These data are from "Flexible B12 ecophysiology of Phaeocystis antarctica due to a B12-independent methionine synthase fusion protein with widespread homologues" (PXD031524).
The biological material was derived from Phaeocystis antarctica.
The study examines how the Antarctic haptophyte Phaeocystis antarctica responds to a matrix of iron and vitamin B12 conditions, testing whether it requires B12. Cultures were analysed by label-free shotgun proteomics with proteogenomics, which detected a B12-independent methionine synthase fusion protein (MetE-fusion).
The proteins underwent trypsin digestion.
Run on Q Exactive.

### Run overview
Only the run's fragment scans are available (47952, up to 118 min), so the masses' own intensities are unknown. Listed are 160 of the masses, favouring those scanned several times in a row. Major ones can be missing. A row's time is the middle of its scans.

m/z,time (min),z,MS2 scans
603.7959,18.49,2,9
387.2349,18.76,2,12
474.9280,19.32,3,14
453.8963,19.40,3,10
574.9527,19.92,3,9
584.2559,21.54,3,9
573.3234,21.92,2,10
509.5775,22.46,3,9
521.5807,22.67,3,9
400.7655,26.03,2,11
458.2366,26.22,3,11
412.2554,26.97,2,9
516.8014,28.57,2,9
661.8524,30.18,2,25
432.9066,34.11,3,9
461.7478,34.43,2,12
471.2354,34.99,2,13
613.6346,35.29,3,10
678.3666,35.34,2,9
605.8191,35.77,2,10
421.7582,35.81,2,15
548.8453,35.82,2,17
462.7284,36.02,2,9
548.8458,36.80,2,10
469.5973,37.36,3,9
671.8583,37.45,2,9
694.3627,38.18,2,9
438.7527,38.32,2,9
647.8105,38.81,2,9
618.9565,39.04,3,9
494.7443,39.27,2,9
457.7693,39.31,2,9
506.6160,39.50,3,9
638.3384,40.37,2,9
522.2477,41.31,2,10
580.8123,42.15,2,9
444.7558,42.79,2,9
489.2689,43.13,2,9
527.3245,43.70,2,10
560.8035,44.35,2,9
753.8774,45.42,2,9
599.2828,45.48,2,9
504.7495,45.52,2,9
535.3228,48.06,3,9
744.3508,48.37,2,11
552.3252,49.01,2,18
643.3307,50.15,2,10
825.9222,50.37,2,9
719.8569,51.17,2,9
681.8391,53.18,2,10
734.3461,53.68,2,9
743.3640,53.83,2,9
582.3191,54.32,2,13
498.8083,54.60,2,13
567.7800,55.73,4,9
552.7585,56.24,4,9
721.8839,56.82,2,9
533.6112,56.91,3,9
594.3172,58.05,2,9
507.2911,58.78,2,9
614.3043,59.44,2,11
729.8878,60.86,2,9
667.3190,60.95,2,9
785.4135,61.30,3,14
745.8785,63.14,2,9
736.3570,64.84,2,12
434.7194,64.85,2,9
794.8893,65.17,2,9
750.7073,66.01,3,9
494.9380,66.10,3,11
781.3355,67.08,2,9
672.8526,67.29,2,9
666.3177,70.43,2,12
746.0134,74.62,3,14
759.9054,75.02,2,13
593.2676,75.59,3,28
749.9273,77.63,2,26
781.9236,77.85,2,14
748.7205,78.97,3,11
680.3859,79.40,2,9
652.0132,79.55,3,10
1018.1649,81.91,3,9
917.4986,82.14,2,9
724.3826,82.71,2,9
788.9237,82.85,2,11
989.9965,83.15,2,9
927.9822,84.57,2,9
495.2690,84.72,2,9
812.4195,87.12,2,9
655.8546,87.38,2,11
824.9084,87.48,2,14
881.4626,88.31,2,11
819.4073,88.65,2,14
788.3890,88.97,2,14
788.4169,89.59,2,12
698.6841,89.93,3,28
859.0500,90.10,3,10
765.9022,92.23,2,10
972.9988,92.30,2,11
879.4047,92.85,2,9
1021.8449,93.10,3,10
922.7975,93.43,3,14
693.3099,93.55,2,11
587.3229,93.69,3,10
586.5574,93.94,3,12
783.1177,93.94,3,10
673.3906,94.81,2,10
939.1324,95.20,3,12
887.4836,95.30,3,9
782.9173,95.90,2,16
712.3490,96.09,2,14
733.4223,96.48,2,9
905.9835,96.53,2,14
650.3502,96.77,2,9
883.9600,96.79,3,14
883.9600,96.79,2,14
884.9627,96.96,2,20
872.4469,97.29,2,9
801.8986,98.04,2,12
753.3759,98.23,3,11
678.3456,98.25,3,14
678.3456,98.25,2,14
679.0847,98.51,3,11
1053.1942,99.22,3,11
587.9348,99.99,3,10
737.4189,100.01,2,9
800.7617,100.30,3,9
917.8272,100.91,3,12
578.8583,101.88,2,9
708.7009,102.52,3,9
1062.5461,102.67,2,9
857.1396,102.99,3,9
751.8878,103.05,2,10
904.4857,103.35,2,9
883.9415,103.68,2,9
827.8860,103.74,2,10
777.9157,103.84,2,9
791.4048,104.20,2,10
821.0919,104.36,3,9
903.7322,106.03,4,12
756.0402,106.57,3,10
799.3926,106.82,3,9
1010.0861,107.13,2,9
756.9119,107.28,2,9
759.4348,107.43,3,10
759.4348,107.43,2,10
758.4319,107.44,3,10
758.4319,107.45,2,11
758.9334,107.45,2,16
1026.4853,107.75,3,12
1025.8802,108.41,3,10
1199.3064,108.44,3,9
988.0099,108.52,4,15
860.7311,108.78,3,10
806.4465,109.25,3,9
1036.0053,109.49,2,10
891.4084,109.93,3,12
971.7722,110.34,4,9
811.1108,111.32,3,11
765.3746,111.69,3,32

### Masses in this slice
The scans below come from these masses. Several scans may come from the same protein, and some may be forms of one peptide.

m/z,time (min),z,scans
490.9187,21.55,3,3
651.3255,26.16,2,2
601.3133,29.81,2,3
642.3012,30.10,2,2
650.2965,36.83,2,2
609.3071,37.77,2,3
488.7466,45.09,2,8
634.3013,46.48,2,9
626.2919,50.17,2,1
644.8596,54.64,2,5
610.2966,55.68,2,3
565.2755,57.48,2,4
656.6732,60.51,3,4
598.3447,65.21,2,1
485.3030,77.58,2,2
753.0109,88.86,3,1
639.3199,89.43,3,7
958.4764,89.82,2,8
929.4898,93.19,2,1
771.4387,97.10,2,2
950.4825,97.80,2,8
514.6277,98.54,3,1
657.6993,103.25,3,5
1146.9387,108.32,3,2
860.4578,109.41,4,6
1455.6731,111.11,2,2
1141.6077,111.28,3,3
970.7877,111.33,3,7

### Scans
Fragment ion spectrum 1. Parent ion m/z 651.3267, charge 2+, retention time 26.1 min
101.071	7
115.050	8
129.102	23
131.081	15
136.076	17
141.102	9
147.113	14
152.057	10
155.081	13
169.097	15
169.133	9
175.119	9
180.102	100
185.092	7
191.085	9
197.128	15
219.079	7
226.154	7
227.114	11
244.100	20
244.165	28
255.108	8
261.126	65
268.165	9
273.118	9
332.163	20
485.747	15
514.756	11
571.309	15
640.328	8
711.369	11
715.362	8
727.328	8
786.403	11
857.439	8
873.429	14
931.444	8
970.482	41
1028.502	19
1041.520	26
Best candidate: LM[+15.9949]APSAGSPTEPK, probability 99%
Protein: J domain-containing protein (PANT1444_LOCUS13592, A0A7S0EWR3)
Marked peaks: y1-18 (129.102); y1 (147.113); b2-64 (197.128); y2-18 (226.154); y2 (244.165); b2 (261.126); b3-64 (268.165); b3 (332.163); y10^2 (485.747); y5 (571.309); y6-18 (640.328); y7 (715.362); y8 (786.403); y9 (873.429); y10 (970.482); y11 (1041.520)

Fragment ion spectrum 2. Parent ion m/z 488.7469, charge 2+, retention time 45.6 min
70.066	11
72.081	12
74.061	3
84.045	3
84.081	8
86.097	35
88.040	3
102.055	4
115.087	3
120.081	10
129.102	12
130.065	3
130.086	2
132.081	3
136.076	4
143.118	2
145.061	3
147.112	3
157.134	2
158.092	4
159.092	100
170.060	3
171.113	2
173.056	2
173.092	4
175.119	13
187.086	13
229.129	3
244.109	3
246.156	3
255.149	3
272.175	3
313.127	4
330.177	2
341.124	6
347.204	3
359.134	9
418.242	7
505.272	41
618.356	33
Best candidate: DGWLSATAR, probability 99%
Protein: VCBS repeat-containing protein (PANT1444_LOCUS15376, A0A7S0EZN5)
Marked peaks: imm. T (74.061); imm. L/I (86.097); a1 (88.040); a2 (145.061); y1-17 (158.092); imm. W (159.092); b2 (173.056); internal AT (173.092); y1 (175.119); y2-17 (229.129); internal GW (244.109); y2 (246.156); y3-17 (330.177); b3-18 (341.124); y3 (347.204); b3 (359.134); y4 (418.242); y5 (505.272); y6 (618.356)

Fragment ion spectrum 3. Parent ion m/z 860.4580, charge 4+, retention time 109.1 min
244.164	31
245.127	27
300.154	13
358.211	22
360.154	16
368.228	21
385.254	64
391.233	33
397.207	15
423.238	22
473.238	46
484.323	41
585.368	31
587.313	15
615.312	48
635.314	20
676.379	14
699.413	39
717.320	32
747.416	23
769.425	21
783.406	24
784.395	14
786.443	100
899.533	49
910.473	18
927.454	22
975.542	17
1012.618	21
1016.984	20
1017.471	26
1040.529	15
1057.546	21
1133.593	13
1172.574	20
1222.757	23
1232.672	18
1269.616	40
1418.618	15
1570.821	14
Best candidate: AIPFLDAAPALDGTM[+15.9949]PGDKGFDPLLLSNTVPLR, probability 90%
Protein: Uncharacterized protein (PANT1444_LOCUS13076, A0A7S0EXK0)
Marked peaks: internal LDA (300.154); internal IPF (358.211); internal FDP (360.154); y3-17 (368.228); y3 (385.254); internal PALD (397.207); internal PFLD (473.238); y4 (484.323); y5 (585.368); internal PFLDAA (615.312); y6 (699.413); y7-17 (769.425); y7 (786.443); y8 (899.533); y9 (1012.618); y11 (1222.757); y30-17^2 (1570.821)

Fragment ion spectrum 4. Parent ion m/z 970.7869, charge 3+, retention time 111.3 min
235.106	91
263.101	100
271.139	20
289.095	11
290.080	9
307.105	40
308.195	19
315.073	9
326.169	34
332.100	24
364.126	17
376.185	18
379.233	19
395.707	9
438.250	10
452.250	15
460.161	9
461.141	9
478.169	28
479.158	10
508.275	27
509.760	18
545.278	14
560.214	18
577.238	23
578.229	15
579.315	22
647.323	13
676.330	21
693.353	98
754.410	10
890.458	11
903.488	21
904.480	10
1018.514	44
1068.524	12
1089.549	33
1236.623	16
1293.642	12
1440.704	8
Best candidate: DFIPPLAEANPIDAFGFC[+57.0215]STGIVNGC[+57.0215]Q, probability 90%
Protein: Uncharacterized protein (PANT1444_LOCUS13076, A0A7S0EXK0)
Marked peaks: a2 (235.106); b2 (263.101); internal VNG (271.139); y2-18 (289.095); y2-17 (290.080); y2 (307.105); internal IPP (308.195); internal PID (326.169); internal NGC[+57.0215] (332.100); y3 (364.126); b3 (376.185); internal PPLA (379.233); y4-18 (460.161); y4-17 (461.141); y4 (478.169); internal PPLAE (508.275); y5-17 (560.214); y5 (577.238); b7 (754.410); b10 (1068.524)

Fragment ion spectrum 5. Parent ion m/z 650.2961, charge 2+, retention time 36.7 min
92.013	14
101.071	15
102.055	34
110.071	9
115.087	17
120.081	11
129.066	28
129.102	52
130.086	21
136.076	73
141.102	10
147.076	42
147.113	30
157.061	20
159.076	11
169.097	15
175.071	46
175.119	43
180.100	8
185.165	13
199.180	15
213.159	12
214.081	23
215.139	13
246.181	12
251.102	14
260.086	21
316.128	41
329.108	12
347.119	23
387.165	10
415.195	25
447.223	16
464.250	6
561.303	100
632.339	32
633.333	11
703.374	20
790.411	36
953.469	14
Best candidate: SSGDYSAAPW[+31.9898]VK, probability 90%
Protein: VCBS repeat-containing protein (PANT1444_LOCUS15376, A0A7S0EZN5)
Marked peaks: y1-18 (129.102); y1-17 (130.086); imm. Y (136.076); internal AP-28 (141.102); a2 (147.076); y1 (147.113); b2-18 (157.061); internal SA (159.076); internal AP (169.097); b2 (175.071); b3-18 (214.081); y2 (246.181); internal YS (251.102); internal SGD (260.086); internal PW[+31.9898] (316.128); b4-18 (329.108); b4 (347.119); internal APW[+31.9898] (387.165); internal PW[+31.9898]V (415.195); y3-17 (447.223); y3 (464.250); y4 (561.303); y5 (632.339); y6 (703.374); y7 (790.411); y8 (953.469)

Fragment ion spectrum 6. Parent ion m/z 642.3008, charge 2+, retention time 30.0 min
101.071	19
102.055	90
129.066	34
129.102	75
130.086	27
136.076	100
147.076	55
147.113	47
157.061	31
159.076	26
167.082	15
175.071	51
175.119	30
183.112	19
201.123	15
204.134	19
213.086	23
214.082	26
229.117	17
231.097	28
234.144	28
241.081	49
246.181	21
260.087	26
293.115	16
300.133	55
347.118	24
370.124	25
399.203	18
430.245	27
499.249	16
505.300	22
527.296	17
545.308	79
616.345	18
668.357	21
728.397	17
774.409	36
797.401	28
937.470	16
Against scan 5, the neutral mass is about 15.99 Da lighter. Shared peaks include scan 5's b2, b4, y1 and y2. Moved by the same mass: scan 5's y4 to 545.308, y5 to 616.345, y7 to 774.409, y8 to 937.470.
Best candidate: SSGDYSAAPW[+15.9949]VK, probability 60%; alternatively SSGDYSAAP[+15.9949]WVK, probability 10%; alternatively none of these, probability 30%
The fragments leave the site open.
Protein: VCBS repeat-containing protein (PANT1444_LOCUS15376, A0A7S0EZN5), if the peptide is right
Marked peaks (best match): y1-18 (129.102); y1-17 (130.086); imm. Y (136.076); a2 (147.076); y1 (147.113); b2-18 (157.061); internal SA (159.076); b2 (175.071); b3-18 (214.082); y2 (246.181); internal SGD (260.087); internal PW[+15.9949] (300.133); b4 (347.118); internal PW[+15.9949]V (399.203); y3-18 (430.245); y4-18 (527.296); y4 (545.308); y5 (616.345); y7 (774.409); y8 (937.470)

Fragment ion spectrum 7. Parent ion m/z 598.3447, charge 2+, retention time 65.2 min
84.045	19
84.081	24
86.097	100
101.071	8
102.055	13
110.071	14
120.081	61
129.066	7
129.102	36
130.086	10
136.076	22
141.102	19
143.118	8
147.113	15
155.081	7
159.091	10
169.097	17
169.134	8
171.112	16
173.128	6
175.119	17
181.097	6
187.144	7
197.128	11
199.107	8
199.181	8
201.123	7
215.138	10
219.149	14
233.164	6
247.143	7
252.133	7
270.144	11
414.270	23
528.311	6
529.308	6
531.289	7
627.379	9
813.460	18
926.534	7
Best candidate: APTIWVNPGLK, probability 99%
Protein: VCBS repeat-containing protein (PANT1444_LOCUS15376, A0A7S0EZN5)
Marked peaks: imm. K-17 (84.081); imm. L/I (86.097); y1-18 (129.102); y1-17 (130.086); a2 (141.102); internal GL-28 (143.118); y1 (147.113); internal PG (155.081); imm. W (159.091); b2 (169.097); internal GL (171.112); internal PT-18 (181.097); internal TI-28 (187.144); internal TI-18 (197.128); internal PT (199.107); internal TI (215.138); b3-18 (252.133); b3 (270.144); y4 (414.270); y5 (528.311); y6 (627.379); y7 (813.460)

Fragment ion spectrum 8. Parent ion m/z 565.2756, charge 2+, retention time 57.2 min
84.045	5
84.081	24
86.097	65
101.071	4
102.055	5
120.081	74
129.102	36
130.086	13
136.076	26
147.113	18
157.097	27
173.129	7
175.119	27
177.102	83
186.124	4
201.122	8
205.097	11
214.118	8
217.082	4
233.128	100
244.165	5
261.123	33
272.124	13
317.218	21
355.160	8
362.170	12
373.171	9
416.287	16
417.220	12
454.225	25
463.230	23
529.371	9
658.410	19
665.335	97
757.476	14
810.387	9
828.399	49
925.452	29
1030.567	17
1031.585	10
Best candidate: GFPYTFNGAR, probability 99%
Protein: Uncharacterized protein (PANT1444_LOCUS13076, A0A7S0EXK0)
Marked peaks: imm. F (120.081); imm. Y (136.076); y1 (175.119); a2 (177.102); b2 (205.097); internal PY-28 (233.128); internal PY (261.123); internal PYT (362.170); y4 (417.220); y8-18^2 (454.225); y8^2 (463.230); y6 (665.335); y7-18 (810.387); y7 (828.399); y8 (925.452)
Probable co-eluting peptide: VGDTVEIVGLK, charge 2, m/z 565.33; its peaks: y1 (147.113); b2 (157.097); b3 (272.124); y3 (317.218); b4 (373.171); y4 (416.287); y5 (529.371); y6 (658.410); y7 (757.476)

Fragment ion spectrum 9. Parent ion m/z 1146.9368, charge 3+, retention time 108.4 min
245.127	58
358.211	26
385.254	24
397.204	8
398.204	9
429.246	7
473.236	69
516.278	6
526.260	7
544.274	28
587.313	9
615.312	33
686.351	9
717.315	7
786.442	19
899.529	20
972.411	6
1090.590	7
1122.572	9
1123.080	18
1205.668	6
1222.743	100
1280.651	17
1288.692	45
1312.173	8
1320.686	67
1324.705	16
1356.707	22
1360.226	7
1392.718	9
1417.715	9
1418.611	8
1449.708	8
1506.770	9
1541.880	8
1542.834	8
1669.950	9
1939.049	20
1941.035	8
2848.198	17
The same neutral mass as scan 3, in a different charge state. Shared peaks include that scan's y3, y7, y8 and y11.
Best candidate: AIPFLDAAPALDGTM[+15.9949]PGDKGFDPLLLSNTVPLR, probability 85%; alternatively none of these, probability 15%
Protein: Uncharacterized protein (PANT1444_LOCUS13076, A0A7S0EXK0)
Marked peaks: internal IPF (358.211); y3 (385.254); internal PALD (397.204); b4 (429.246); internal PFLD (473.236); internal PFLDA (544.274); internal PFLDAA (615.312); y7 (786.442); y8 (899.529); y21^2 (1122.572); y21^2+i (1123.080); y11 (1222.743); y25-17^2 (1312.173); y25^2 (1320.686); y15 (1669.950); y18 (1939.049)

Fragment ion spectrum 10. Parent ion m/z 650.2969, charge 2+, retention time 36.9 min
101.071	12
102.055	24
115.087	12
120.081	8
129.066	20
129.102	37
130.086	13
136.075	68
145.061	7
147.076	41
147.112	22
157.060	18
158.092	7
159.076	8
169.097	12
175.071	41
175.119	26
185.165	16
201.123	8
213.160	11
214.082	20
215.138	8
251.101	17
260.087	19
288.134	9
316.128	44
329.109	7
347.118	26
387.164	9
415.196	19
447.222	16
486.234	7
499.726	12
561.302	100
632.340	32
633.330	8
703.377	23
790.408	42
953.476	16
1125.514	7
Same precursor as scan 5 and at about the same time. Recurring here: scan 5's b2, b4, y1, y4, y5, y6, y7 and y8.
Best candidate: SSGDYSAAPW[+31.9898]VK, probability 85%; alternatively none of these, probability 15%
Protein: VCBS repeat-containing protein (PANT1444_LOCUS15376, A0A7S0EZN5)
Marked peaks: y1-18 (129.102); y1-17 (130.086); imm. Y (136.075); internal SG (145.061); a2 (147.076); y1 (147.112); b2-18 (157.060); internal SA (159.076); internal AP (169.097); b2 (175.071); b3-18 (214.082); internal YS (251.101); internal SGD (260.087); internal PW[+31.9898]-28 (288.134); internal PW[+31.9898] (316.128); b4-18 (329.109); b4 (347.118); internal APW[+31.9898] (387.164); internal PW[+31.9898]V (415.196); y3-17 (447.222); internal APW[+31.9898]V (486.234); y4 (561.302); y5 (632.340); y6 (703.377); y7 (790.408); y8 (953.476); y10 (1125.514)

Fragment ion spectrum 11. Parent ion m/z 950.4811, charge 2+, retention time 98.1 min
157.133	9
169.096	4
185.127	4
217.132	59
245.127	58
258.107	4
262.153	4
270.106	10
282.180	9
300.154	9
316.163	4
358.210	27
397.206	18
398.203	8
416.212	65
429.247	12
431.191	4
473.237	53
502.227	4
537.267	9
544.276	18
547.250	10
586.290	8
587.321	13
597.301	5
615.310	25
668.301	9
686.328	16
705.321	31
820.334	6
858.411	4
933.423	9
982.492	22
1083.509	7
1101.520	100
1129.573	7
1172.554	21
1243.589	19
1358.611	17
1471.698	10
Best candidate: AIPFLDAAPALDGTMPGDK, probability 99%
Protein: Uncharacterized protein (PANT1444_LOCUS13076, A0A7S0EXK0)
Marked peaks: a2 (157.133); internal AP (169.096); b2 (185.127); internal PF-28 (217.132); internal PF (245.127); internal DAA (258.107); internal PGD (270.106); b3 (282.180); internal LDA (300.154); internal IPF (358.210); internal PALD (397.206); y4-18 (398.203); y4 (416.212); b4 (429.247); internal PFLD (473.237); internal PFLDA (544.276); y5 (547.250); internal PFLDAA (615.310); y7 (705.321); y17^2 (858.411); y9 (933.423); y11-18 (1083.509); y11 (1101.520); y12 (1172.554); y13 (1243.589); y14 (1358.611); y15 (1471.698)

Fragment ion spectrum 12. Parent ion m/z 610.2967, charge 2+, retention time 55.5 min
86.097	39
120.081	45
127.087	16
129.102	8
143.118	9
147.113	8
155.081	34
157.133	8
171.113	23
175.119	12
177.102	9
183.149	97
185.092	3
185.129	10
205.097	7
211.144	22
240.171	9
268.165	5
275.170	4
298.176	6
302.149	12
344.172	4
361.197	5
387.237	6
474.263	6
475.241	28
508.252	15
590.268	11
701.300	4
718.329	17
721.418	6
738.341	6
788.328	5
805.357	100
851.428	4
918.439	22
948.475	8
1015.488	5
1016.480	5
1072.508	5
Best candidate: FGPISQDNWR, probability 99%
Protein: VCBS repeat-containing protein (PANT1444_LOCUS15376, A0A7S0EZN5)
Marked peaks: imm. L/I (86.097); imm. F (120.081); internal GP-28 (127.087); internal GP (155.081); y1 (175.119); a2 (177.102); internal PI-28 (183.149); b2 (205.097); internal PI (211.144); internal GPI (268.165); internal PIS (298.176); b3 (302.149); y2-17 (344.172); y2 (361.197); y3 (475.241); y8^2 (508.252); y4 (590.268); y5-17 (701.300); y5 (718.329); y6-17 (788.328); y6 (805.357); y7 (918.439); y8 (1015.488); y9 (1072.508)

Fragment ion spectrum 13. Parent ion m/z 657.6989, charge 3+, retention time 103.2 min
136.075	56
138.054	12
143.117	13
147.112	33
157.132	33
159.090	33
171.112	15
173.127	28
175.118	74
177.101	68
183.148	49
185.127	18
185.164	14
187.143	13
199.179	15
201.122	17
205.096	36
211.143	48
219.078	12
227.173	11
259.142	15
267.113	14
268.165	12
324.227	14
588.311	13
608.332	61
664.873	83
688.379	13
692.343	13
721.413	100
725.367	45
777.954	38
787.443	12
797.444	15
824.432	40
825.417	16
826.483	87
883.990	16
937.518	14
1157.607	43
Best candidate: GFDPLLLSNTVPLRW[+15.9949]AR, probability 60%; alternatively GFDPLLLSNTVP[+15.9949]LRWAR, probability 10%; alternatively none of these, probability 30%
The fragments leave the site open.
Protein: Uncharacterized protein (PANT1444_LOCUS13076, A0A7S0EXK0), if the peptide is right
Marked peaks (best match): imm. W (159.090); internal LS-28 (173.127); y1 (175.118); a2 (177.101); internal PL-28 (183.148); internal LL-28 (199.179); internal LS (201.122); b2 (205.096); internal PL (211.143); internal LL (227.173); internal PLL (324.227); y10^2 (608.332); y11^2 (664.873); y12^2 (721.413); y13^2 (777.954); y6-17 (797.444); y14^2 (826.483); y15^2 (883.990); b11 (1157.607)

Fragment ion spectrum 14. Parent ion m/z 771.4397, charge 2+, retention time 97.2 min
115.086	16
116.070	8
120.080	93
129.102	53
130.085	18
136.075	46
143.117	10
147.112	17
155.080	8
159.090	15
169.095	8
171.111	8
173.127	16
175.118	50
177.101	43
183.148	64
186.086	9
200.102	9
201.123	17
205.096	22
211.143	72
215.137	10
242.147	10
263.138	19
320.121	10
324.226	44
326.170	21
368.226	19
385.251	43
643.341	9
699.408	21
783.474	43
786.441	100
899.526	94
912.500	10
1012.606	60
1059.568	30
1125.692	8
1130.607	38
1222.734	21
Compared with scan 9, the neutral mass is about 1896.92 Da lighter. Recurring here: scan 9's y3, y7, y8 and y11.
Best candidate: GFDPLLLSNTVPLR, probability 99%
Protein: Uncharacterized protein (PANT1444_LOCUS13076, A0A7S0EXK0)
Marked peaks: imm. F (120.080); internal LS-28 (173.127); y1 (175.118); a2 (177.101); internal PL-28 (183.148); internal LS (201.123); b2 (205.096); internal PL (211.143); b3 (320.121); internal PLL (324.226); internal DPL (326.170); y3-17 (368.226); y3 (385.251); b6 (643.341); y6 (699.408); y7 (786.441); y8 (899.526); y9 (1012.606); y10 (1125.692); y11 (1222.734)

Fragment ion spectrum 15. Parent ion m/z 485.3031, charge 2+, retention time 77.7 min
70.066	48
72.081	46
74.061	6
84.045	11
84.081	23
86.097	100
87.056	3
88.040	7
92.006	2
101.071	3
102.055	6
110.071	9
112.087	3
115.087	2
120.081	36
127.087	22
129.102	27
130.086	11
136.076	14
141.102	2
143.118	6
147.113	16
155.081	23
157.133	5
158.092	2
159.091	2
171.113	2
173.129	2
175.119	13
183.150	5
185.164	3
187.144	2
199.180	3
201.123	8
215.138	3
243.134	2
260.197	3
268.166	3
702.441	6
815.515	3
Best candidate: GPLELSLLK, probability 98%
Protein: Thioredoxin domain-containing protein (PANT1444_LOCUS7604, A0A7S0EEA5)
Marked peaks: imm. P (70.066); imm. E-18 (84.045); imm. K-17 (84.081); imm. L/I (86.097); imm. E (102.055); a2 (127.087); y1-18 (129.102); y1-17 (130.086); y1 (147.113); b2 (155.081); internal LS-28 (173.129); internal LS (201.123); internal LE-28 (215.138); internal LE (243.134); y2 (260.197); b3 (268.166); y6 (702.441)

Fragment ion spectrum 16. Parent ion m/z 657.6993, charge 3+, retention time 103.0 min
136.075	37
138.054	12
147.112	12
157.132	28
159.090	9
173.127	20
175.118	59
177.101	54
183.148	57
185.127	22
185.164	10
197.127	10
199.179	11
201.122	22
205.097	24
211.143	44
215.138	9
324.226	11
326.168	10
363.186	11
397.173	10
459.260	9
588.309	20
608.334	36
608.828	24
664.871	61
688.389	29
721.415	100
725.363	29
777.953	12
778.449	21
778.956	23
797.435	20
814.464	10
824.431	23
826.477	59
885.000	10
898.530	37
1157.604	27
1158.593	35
Relative to scan 14, this peptide measures about 429.21 Da heavier. The peaks in common include scan 14's b2 and y1. Moved by the same mass: scan 14's y3 to 814.464 (y6 here).
Best candidate: GFDPLLLSNTVPLRW[+15.9949]AR, probability 60%; alternatively GFDPLLLSNTVP[+15.9949]LRWAR, probability 10%; alternatively none of these, probability 30%
The fragments leave the site open.
Protein: Uncharacterized protein (PANT1444_LOCUS13076, A0A7S0EXK0), if the peptide is right
Marked peaks (best match): imm. W (159.090); internal LS-28 (173.127); y1 (175.118); a2 (177.101); internal PL-28 (183.148); internal VP (197.127); internal LS (201.122); b2 (205.097); internal PL (211.143); internal PLL (324.226); internal DPL (326.168); y10^2 (608.334); y11^2 (664.871); y12^2 (721.415); y13^2 (777.953); y13^2+i (778.449); y13^2+2i (778.956); y6-17 (797.435); y6 (814.464); y14^2 (826.477); b11 (1157.604)

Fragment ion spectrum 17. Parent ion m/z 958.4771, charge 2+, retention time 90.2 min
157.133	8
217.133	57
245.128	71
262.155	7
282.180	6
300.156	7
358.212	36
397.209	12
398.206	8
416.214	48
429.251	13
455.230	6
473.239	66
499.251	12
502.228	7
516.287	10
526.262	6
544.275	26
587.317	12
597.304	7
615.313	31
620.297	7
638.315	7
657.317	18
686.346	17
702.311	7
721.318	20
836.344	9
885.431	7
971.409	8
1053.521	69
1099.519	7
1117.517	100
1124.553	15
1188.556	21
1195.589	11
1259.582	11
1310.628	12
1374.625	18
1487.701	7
Relative to scan 11, the neutral mass is about 15.99 Da heavier. The peaks in common include scan 11's b3, b4 and y4. Moved by the same mass: scan 11's y7 to 721.318, y11 to 1117.517, y12 to 1188.556, y13 to 1259.582, y14 to 1374.625.
Best candidate: AIPFLDAAPALDGTM[+15.9949]PGDK, probability 99%
Protein: Uncharacterized protein (PANT1444_LOCUS13076, A0A7S0EXK0)
Marked peaks: a2 (157.133); b3 (282.180); internal LDA (300.156); internal IPF (358.212); internal PALD (397.209); y4-18 (398.206); y4 (416.214); b4 (429.251); internal PFLD (473.239); y5-64 (499.251); y10-17^2 (502.228); internal PFLDA (544.275); internal PFLDAA (615.313); y7-64 (657.317); y7 (721.318); y8 (836.344); y9-64 (885.431); y11-64 (1053.521); y11 (1117.517); y12-64 (1124.553); y12 (1188.556); y13-64 (1195.589); y13 (1259.582); y14-64 (1310.628); y14 (1374.625); y15 (1487.701)

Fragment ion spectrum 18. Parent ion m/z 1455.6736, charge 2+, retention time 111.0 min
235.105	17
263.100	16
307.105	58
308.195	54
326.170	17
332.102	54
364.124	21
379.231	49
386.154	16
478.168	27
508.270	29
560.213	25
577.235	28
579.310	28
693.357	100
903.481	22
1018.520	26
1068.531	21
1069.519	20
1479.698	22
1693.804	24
The same neutral mass as scan 4, at another charge and at about the same time. Shared peaks include that scan's b2, b10, y2, y3, y4 and y5.
Best candidate: DFIPPLAEANPIDAFGFC[+57.0215]STGIVNGC[+57.0215]Q, probability 60%; alternatively none of these, probability 40%
Protein: Uncharacterized protein (PANT1444_LOCUS13076, A0A7S0EXK0), if the peptide is right
Marked peaks: a2 (235.105); b2 (263.100); y2 (307.105); internal IPP (308.195); internal PID (326.170); internal NGC[+57.0215] (332.102); y3 (364.124); internal PPLA (379.231); y4 (478.168); internal PPLAE (508.270); y5-17 (560.213); y5 (577.235); internal PPLAEA (579.310); b10 (1068.531)

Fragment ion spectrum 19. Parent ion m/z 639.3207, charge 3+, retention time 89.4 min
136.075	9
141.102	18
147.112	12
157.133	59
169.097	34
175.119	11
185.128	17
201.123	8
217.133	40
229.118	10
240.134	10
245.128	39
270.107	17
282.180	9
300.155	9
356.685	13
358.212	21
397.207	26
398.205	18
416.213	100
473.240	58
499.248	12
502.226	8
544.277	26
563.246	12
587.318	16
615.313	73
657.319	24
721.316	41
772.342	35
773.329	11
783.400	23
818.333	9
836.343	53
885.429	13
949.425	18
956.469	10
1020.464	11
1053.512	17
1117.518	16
Same neutral mass as scan 17, in a different charge state. Shared peaks include scan 17's b3, y4, y7, y8 and y11.
Best candidate: AIPFLDAAPALDGTM[+15.9949]PGDK, probability 99%
Protein: Uncharacterized protein (PANT1444_LOCUS13076, A0A7S0EXK0)
Marked peaks: y1 (147.112); a2 (157.133); b2 (185.128); internal AAP (240.134); internal PGD (270.107); b3 (282.180); internal LDA (300.155); internal IPF (358.212); internal PALD (397.207); y4-18 (398.205); y4 (416.213); internal PFLD (473.240); y5-64 (499.248); y10-17^2 (502.226); internal PFLDA (544.277); y5 (563.246); internal PFLDAA (615.313); y7-64 (657.319); y7 (721.316); y8-64 (772.342); y8-18 (818.333); y8 (836.343); y9-64 (885.429); y9 (949.425); y10-64 (956.469); y10 (1020.464); y11-64 (1053.512); y11 (1117.518)

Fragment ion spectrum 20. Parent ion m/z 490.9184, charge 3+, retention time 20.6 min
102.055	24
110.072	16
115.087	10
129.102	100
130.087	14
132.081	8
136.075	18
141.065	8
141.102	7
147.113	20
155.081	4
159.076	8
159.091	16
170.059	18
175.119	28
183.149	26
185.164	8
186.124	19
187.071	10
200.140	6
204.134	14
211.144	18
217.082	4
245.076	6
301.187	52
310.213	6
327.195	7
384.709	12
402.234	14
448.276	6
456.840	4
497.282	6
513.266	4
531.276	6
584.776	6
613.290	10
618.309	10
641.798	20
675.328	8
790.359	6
Best candidate: GKPIVGEDGSETPGK, probability 99%
Protein: ABC transporter domain-containing protein (PANT1444_LOCUS11030, A0A7S0ENA9)
Marked peaks: imm. E (102.055); y1-18 (129.102); y1-17 (130.087); y1 (147.113); b2 (186.124); y2 (204.134); y3 (301.187); internal PIV (310.213); y4 (402.234); y5-18 (513.266); y5 (531.276); y6 (618.309); y7 (675.328); y8 (790.359)

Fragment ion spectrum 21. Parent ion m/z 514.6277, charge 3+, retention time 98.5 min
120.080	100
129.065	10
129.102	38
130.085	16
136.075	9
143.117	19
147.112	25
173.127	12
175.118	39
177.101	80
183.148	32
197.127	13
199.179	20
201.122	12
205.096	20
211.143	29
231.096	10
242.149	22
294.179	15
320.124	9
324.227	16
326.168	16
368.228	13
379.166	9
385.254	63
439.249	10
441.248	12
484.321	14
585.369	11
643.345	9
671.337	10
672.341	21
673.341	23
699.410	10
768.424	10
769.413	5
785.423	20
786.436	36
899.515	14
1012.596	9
The same neutral mass as scan 14, in a different charge state. The peaks in common include that scan's b2, b3, b6, y1, y3, y6 and y7.
Best candidate: GFDPLLLSNTVPLR, probability 99%
Protein: Uncharacterized protein (PANT1444_LOCUS13076, A0A7S0EXK0)
Marked peaks: imm. F (120.080); internal LS-28 (173.127); y1 (175.118); a2 (177.101); internal PL-28 (183.148); internal VP (197.127); internal LS (201.122); b2 (205.096); internal PL (211.143); b3 (320.124); internal PLL (324.227); internal DPL (326.168); y3-17 (368.228); y3 (385.254); internal DPLL (439.249); y4 (484.321); y5 (585.369); b6 (643.345); y6 (699.410); y7-18 (768.424); y7-17 (769.413); y7 (786.436)

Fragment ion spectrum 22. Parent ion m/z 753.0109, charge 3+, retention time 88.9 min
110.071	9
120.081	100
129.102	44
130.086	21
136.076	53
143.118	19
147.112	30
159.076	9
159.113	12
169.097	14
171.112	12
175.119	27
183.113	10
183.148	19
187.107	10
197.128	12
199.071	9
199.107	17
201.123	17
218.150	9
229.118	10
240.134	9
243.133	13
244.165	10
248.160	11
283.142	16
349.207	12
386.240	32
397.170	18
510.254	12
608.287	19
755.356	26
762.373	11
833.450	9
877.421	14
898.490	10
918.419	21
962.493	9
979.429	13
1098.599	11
Best candidate: VSNPLDESNTFIYFGSDTTK and a sodium ion in place of a proton (+21.982 Da), position not fixed by the fragments, probability 40%; alternatively none of these, probability 60%
Protein: VCBS repeat-containing protein (PANT1444_LOCUS15376, A0A7S0EZN5), if the peptide is right
Marked peaks: imm. F (120.081); y1-18 (129.102); y1-17 (130.086); imm. Y (136.076); y1 (147.112); a2 (159.113); b2-18 (169.097); b2 (187.107); y2 (248.160); b3-18 (283.142); y3 (349.207); y6 (608.287); y7 (755.356); y8 (918.419)

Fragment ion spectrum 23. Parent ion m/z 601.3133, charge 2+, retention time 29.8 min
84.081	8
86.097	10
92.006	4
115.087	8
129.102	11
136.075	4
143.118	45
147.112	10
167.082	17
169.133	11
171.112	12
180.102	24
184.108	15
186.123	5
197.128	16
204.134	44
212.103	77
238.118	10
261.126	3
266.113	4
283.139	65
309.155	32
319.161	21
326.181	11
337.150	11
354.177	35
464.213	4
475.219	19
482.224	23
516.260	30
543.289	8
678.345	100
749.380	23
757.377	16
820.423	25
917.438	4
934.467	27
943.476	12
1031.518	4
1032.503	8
Best candidate: AVPNAAPVYDGK, probability 99%
Protein: Fructose-bisphosphate aldolase (PANT1444_LOCUS15377, A0A7S0EZV7)
Marked peaks: imm. K-17 (84.081); y1-18 (129.102); imm. Y (136.075); a2 (143.118); y1 (147.112); internal VP-28 (169.133); b2 (171.112); internal PN-28 (184.108); y2-18 (186.123); internal VP (197.128); y2 (204.134); internal PN (212.103); internal PNA (283.139); y3 (319.161); internal PNAA (354.177); y4-18 (464.213); internal PVYD (475.219); y4 (482.224); y10^2 (516.260); y6 (678.345); y7 (749.380); y8 (820.423); y9-17 (917.438); y9 (934.467); y10 (1031.518)

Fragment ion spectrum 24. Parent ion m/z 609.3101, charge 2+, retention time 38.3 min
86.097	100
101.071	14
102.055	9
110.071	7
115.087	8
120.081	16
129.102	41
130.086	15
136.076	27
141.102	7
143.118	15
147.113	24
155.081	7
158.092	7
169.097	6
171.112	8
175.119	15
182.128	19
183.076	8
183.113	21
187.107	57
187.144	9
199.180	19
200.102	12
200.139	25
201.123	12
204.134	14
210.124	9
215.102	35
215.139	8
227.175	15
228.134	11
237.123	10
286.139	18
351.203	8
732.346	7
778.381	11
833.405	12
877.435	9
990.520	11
Best candidate: DVAVTYASTYK, probability 90%
Protein: VCBS repeat-containing protein (PANT1444_LOCUS15376, A0A7S0EZN5)
Marked peaks: y1-18 (129.102); y1-17 (130.086); imm. Y (136.076); y1 (147.113); a2 (187.107); b2 (215.102); b3 (286.139); y7 (833.405)

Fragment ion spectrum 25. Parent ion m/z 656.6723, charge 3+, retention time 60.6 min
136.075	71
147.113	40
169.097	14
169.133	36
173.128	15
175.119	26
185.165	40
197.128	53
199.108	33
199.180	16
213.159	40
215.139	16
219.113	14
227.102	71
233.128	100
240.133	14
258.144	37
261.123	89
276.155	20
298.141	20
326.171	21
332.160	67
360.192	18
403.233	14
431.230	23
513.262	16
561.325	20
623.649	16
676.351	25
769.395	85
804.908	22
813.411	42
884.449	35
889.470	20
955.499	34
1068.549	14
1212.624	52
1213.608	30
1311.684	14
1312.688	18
Best candidate: VPYAPEVGSLAAHDATIEK, probability 99%
Protein: Uncharacterized protein (PANT1444_LOCUS13076, A0A7S0EXK0)
Marked peaks: imm. Y (136.075); y1 (147.113); internal AP (169.097); a2 (169.133); b2 (197.128); internal PE-28 (199.108); internal TI (215.139); internal PE (227.102); internal PY-28 (233.128); y2-18 (258.144); internal PY (261.123); y2 (276.155); internal APE (298.141); internal PEV (326.171); internal PYA (332.160); b3 (360.192); a4 (403.233); b4 (431.230); y5 (561.325); y18^3 (623.649); y6 (676.351); y15^2 (769.395); y16^2 (804.908); b8 (813.411); y8 (884.449); y9 (955.499); y10 (1068.549); y12 (1212.624); y13 (1311.684); y13+i (1312.688)

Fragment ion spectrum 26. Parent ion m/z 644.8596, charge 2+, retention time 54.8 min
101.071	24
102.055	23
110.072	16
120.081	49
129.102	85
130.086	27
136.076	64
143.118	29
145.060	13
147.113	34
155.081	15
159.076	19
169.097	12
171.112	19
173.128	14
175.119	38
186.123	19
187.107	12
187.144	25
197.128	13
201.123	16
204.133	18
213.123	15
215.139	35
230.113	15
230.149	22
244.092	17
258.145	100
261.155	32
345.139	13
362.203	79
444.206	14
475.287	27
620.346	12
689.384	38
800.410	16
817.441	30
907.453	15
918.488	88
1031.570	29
Best candidate: SGILTQDVITGGK, probability 99%
Protein: Uncharacterized protein (PANT1444_LOCUS13076, A0A7S0EXK0)
Marked peaks: imm. Q (101.071); y1-18 (129.102); y1-17 (130.086); internal GI-28 (143.118); b2 (145.060); y1 (147.113); internal TG (159.076); internal GI (171.112); y2-18 (186.123); y2-17 (187.107); internal LT-28 (187.144); internal LT-18 (197.128); y2 (204.133); internal LT (215.139); internal TQ (230.113); a3 (230.149); internal QD (244.092); b3 (258.145); y3 (261.155); internal TQD (345.139); y4 (362.203); internal TQDV (444.206); y5 (475.287); y7 (689.384); y8-17 (800.410); y8 (817.441); y9 (918.488); y10 (1031.570)

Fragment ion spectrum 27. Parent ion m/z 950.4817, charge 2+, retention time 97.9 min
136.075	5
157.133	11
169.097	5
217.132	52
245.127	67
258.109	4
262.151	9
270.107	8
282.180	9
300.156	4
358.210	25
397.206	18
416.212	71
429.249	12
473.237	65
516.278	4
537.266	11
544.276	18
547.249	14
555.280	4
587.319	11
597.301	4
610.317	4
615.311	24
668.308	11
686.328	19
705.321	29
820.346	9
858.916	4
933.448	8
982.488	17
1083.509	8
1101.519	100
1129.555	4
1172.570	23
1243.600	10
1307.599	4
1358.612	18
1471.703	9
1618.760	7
The same precursor as scan 11 and at about the same time. Recurring here: scan 11's y4, y5, y7, y11, y12, y13, y14 and y15.
Best candidate: AIPFLDAAPALDGTMPGDK, probability 99%
Protein: Uncharacterized protein (PANT1444_LOCUS13076, A0A7S0EXK0)
Marked peaks: a2 (157.133); internal AP (169.097); internal PF-28 (217.132); internal PF (245.127); internal DAA (258.109); internal PGD (270.107); b3 (282.180); internal LDA (300.156); internal IPF (358.210); internal PALD (397.206); y4 (416.212); b4 (429.249); internal PFLD (473.237); internal PFLDA (544.276); y5 (547.249); internal PFLDAA (615.311); y7 (705.321); y8 (820.346); y11-18 (1083.509); y11 (1101.519); y12 (1172.570); y13 (1243.600); y14 (1358.612); y15 (1471.703); y16 (1618.760)

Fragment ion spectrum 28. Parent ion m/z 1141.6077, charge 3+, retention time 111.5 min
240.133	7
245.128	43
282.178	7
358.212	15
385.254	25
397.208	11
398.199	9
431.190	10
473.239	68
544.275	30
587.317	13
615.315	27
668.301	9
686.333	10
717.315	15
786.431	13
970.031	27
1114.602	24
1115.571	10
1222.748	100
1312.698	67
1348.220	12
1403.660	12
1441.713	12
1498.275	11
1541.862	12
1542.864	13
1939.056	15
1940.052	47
Against scan 9, the neutral mass is about 15.99 Da lighter. The peaks in common include that scan's y3, y7, y11 and y18. Moved by the same mass, divided by the ion's charge: that scan's y21^2 to 1114.602, y25^2 to 1312.698.
Best candidate: AIPFLDAAPALDGTMPGDKGFDPLLLSNTVPLR, probability 90%
Protein: Uncharacterized protein (PANT1444_LOCUS13076, A0A7S0EXK0)
Marked peaks: internal AAP (240.133); internal PF (245.128); b3 (282.178); internal IPF (358.212); y3 (385.254); internal PALD (397.208); internal PGDK (398.199); internal PFLD (473.239); internal PFLDA (544.275); internal PFLDAA (615.315); y7 (786.431); y18^2 (970.031); y21^2 (1114.602); y11 (1222.748); y25^2 (1312.698); y26^2 (1348.220); y14 (1541.862); y14+i (1542.864); y18 (1939.056)

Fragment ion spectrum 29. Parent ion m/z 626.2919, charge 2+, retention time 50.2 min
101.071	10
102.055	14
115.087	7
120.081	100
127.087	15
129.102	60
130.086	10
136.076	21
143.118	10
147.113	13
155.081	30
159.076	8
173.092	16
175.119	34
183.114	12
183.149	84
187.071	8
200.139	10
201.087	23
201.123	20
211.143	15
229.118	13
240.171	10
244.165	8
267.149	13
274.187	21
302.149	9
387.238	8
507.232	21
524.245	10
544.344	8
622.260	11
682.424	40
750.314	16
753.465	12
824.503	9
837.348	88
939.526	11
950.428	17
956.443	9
Relative to scan 12, the neutral mass is about 31.99 Da heavier. Recurring here: scan 12's b3 and y1. Moved by the same mass: scan 12's y3 to 507.232, y4 to 622.260, y5 to 750.314, y6 to 837.348, y7 to 950.428.
Best candidate: FGPISQDNW[+31.9898]R, probability 90%
Protein: VCBS repeat-containing protein (PANT1444_LOCUS15376, A0A7S0EZN5)
Marked peaks: imm. Q (101.071); imm. F (120.081); y1 (175.119); b3 (302.149); y3 (507.232); y8^2 (524.245); y4 (622.260); y5 (750.314); y6 (837.348); y7 (950.428)

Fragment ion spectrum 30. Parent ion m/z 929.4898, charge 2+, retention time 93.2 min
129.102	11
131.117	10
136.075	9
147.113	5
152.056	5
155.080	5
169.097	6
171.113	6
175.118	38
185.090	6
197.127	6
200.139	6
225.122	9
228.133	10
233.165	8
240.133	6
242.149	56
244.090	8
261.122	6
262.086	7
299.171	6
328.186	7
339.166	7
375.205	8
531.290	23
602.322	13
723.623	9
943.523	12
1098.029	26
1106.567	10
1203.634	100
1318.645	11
Best candidate: LQLGGADPYGLLELQDR, probability 90%
Protein: J domain-containing protein (PANT1444_LOCUS13592, A0A7S0EWR3)
Marked peaks: imm. Y (136.075); internal LG (171.113); y1 (175.118); b2-17 (225.122); internal LGG (228.133); b2 (242.149); internal QD (244.090); internal PY (261.122); internal QLG (299.171); y4 (531.290); y10^2 (602.322); y8 (943.523); y9 (1106.567); y10 (1203.634); y11 (1318.645)

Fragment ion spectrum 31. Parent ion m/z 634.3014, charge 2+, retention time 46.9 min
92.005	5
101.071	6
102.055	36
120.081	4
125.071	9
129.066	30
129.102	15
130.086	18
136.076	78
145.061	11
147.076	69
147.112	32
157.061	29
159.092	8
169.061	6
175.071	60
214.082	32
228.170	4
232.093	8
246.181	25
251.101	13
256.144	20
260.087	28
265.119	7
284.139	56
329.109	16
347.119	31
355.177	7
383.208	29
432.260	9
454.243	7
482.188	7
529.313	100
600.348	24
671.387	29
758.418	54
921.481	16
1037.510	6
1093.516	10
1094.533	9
Against scan 5, this peptide measures about 31.99 Da lighter. Shared peaks include scan 5's b2, b4, y1 and y2. Shifted by that mass: scan 5's y3 to 432.260, y4 to 529.313, y5 to 600.348, y6 to 671.387, y7 to 758.418.
Best candidate: SSGDYSAAPWVK, probability 99%
Protein: VCBS repeat-containing protein (PANT1444_LOCUS15376, A0A7S0EZN5)
Marked peaks: y1-18 (129.102); y1-17 (130.086); imm. Y (136.076); internal SG (145.061); a2 (147.076); y1 (147.112); b2-18 (157.061); imm. W (159.092); b2 (175.071); b3-18 (214.082); y2-18 (228.170); b3 (232.093); y2 (246.181); internal YS (251.101); internal PW-28 (256.144); internal SGD (260.087); internal PW (284.139); b4-18 (329.109); b4 (347.119); internal APW (355.177); internal PWV (383.208); y3 (432.260); internal APWV (454.243); y4 (529.313); y5 (600.348); y6 (671.387); y7 (758.418); y8 (921.481)

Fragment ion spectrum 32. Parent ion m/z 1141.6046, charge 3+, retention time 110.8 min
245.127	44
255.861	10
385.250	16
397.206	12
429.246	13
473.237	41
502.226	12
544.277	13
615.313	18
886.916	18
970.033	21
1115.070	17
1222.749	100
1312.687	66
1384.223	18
The same precursor as scan 28. Shared peaks include scan 28's y3, y11, y18^2 and y25^2.
Best candidate: AIPFLDAAPALDGTMPGDKGFDPLLLSNTVPLR, probability 60%; alternatively none of these, probability 40%
Protein: Uncharacterized protein (PANT1444_LOCUS13076, A0A7S0EXK0), if the peptide is right
Marked peaks: internal PF (245.127); y3 (385.250); internal PALD (397.206); b4 (429.246); internal PFLD (473.237); internal PFLDA (544.277); internal PFLDAA (615.313); y18^2 (970.033); y11 (1222.749); y25^2 (1312.687)

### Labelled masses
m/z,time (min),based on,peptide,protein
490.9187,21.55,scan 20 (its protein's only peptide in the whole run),GKPIVGEDGSETPGK,ABC transporter domain-containing protein (A0A7S0ENA9) (rests on one peptide)
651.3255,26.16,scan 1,LM[+15.9949]APSAGSPTEPK,J domain-containing protein (A0A7S0EWR3)
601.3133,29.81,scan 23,AVPNAAPVYDGK,Fructose-bisphosphate aldolase (A0A7S0EZV7)
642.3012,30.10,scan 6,SSGDYSAAPW[+15.9949]VK (uncertain),"VCBS repeat-containing protein (A0A7S0EZN5), if the peptide is right"
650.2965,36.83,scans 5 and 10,SSGDYSAAPW[+31.9898]VK,VCBS repeat-containing protein (A0A7S0EZN5)
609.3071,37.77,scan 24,DVAVTYASTYK,VCBS repeat-containing protein (A0A7S0EZN5)
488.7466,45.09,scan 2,DGWLSATAR,VCBS repeat-containing protein (A0A7S0EZN5)
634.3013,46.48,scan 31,SSGDYSAAPWVK,VCBS repeat-containing protein (A0A7S0EZN5)
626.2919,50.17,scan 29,FGPISQDNW[+31.9898]R,VCBS repeat-containing protein (A0A7S0EZN5)
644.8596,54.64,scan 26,SGILTQDVITGGK,Uncharacterized protein (A0A7S0EXK0)
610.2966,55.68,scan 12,FGPISQDNWR,VCBS repeat-containing protein (A0A7S0EZN5)
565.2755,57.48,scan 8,GFPYTFNGAR,Uncharacterized protein (A0A7S0EXK0)
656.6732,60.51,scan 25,VPYAPEVGSLAAHDATIEK,Uncharacterized protein (A0A7S0EXK0)
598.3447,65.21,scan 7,APTIWVNPGLK,VCBS repeat-containing protein (A0A7S0EZN5)
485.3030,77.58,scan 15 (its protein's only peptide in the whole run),GPLELSLLK,Thioredoxin domain-containing protein (A0A7S0EEA5) (rests on one peptide)
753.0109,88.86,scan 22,VSNPLDESNTFIYFGSDTTK with a sodium ion in place of a proton (+21.982 Da) (unlocalised) (only a guess),"VCBS repeat-containing protein (A0A7S0EZN5), if the peptide is right"
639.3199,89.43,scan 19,AIPFLDAAPALDGTM[+15.9949]PGDK,Uncharacterized protein (A0A7S0EXK0)
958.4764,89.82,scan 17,AIPFLDAAPALDGTM[+15.9949]PGDK,Uncharacterized protein (A0A7S0EXK0)
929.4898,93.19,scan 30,LQLGGADPYGLLELQDR,J domain-containing protein (A0A7S0EWR3)
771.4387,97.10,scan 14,GFDPLLLSNTVPLR,Uncharacterized protein (A0A7S0EXK0)
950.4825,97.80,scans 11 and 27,AIPFLDAAPALDGTMPGDK,Uncharacterized protein (A0A7S0EXK0)
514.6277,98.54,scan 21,GFDPLLLSNTVPLR,Uncharacterized protein (A0A7S0EXK0)
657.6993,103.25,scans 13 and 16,GFDPLLLSNTVPLRW[+15.9949]AR (uncertain),"Uncharacterized protein (A0A7S0EXK0), if the peptide is right"
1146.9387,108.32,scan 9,AIPFLDAAPALDGTM[+15.9949]PGDKGFDPLLLSNTVPLR,Uncharacterized protein (A0A7S0EXK0)
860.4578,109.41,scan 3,AIPFLDAAPALDGTM[+15.9949]PGDKGFDPLLLSNTVPLR,Uncharacterized protein (A0A7S0EXK0)
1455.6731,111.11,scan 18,DFIPPLAEANPIDAFGFC[+57.0215]STGIVNGC[+57.0215]Q (uncertain),"Uncharacterized protein (A0A7S0EXK0), if the peptide is right"
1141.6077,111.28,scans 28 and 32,AIPFLDAAPALDGTMPGDKGFDPLLLSNTVPLR,Uncharacterized protein (A0A7S0EXK0)
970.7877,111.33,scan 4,DFIPPLAEANPIDAFGFC[+57.0215]STGIVNGC[+57.0215]Q,Uncharacterized protein (A0A7S0EXK0)

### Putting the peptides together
- Scans 1 and 30: 2 peptides of J domain-containing protein (PANT1444_LOCUS13592, A0A7S0EWR3). These scans cover residues 15-27 and 100-116 of its 470 residues.
- Scans 2, 5, 7, 10, 12, 24, 29 and 31: 5 peptides of VCBS repeat-containing protein (PANT1444_LOCUS15376, A0A7S0EZN5). These scans cover residues 32-42, 173-184, 210-220, 239-247 and 249-258 of its 376 residues. Scans 6 and 22 may belong here too.
- Scans 3, 4, 8, 9, 11, 14, 17, 19, 21, 25, 26, 27 and 28: 7 peptides of Uncharacterized protein (PANT1444_LOCUS13076, A0A7S0EXK0). These scans cover residues 46-78, 107-125 and 191-240 of its 240 residues. Scans 13, 16, 18 and 32 may belong here too.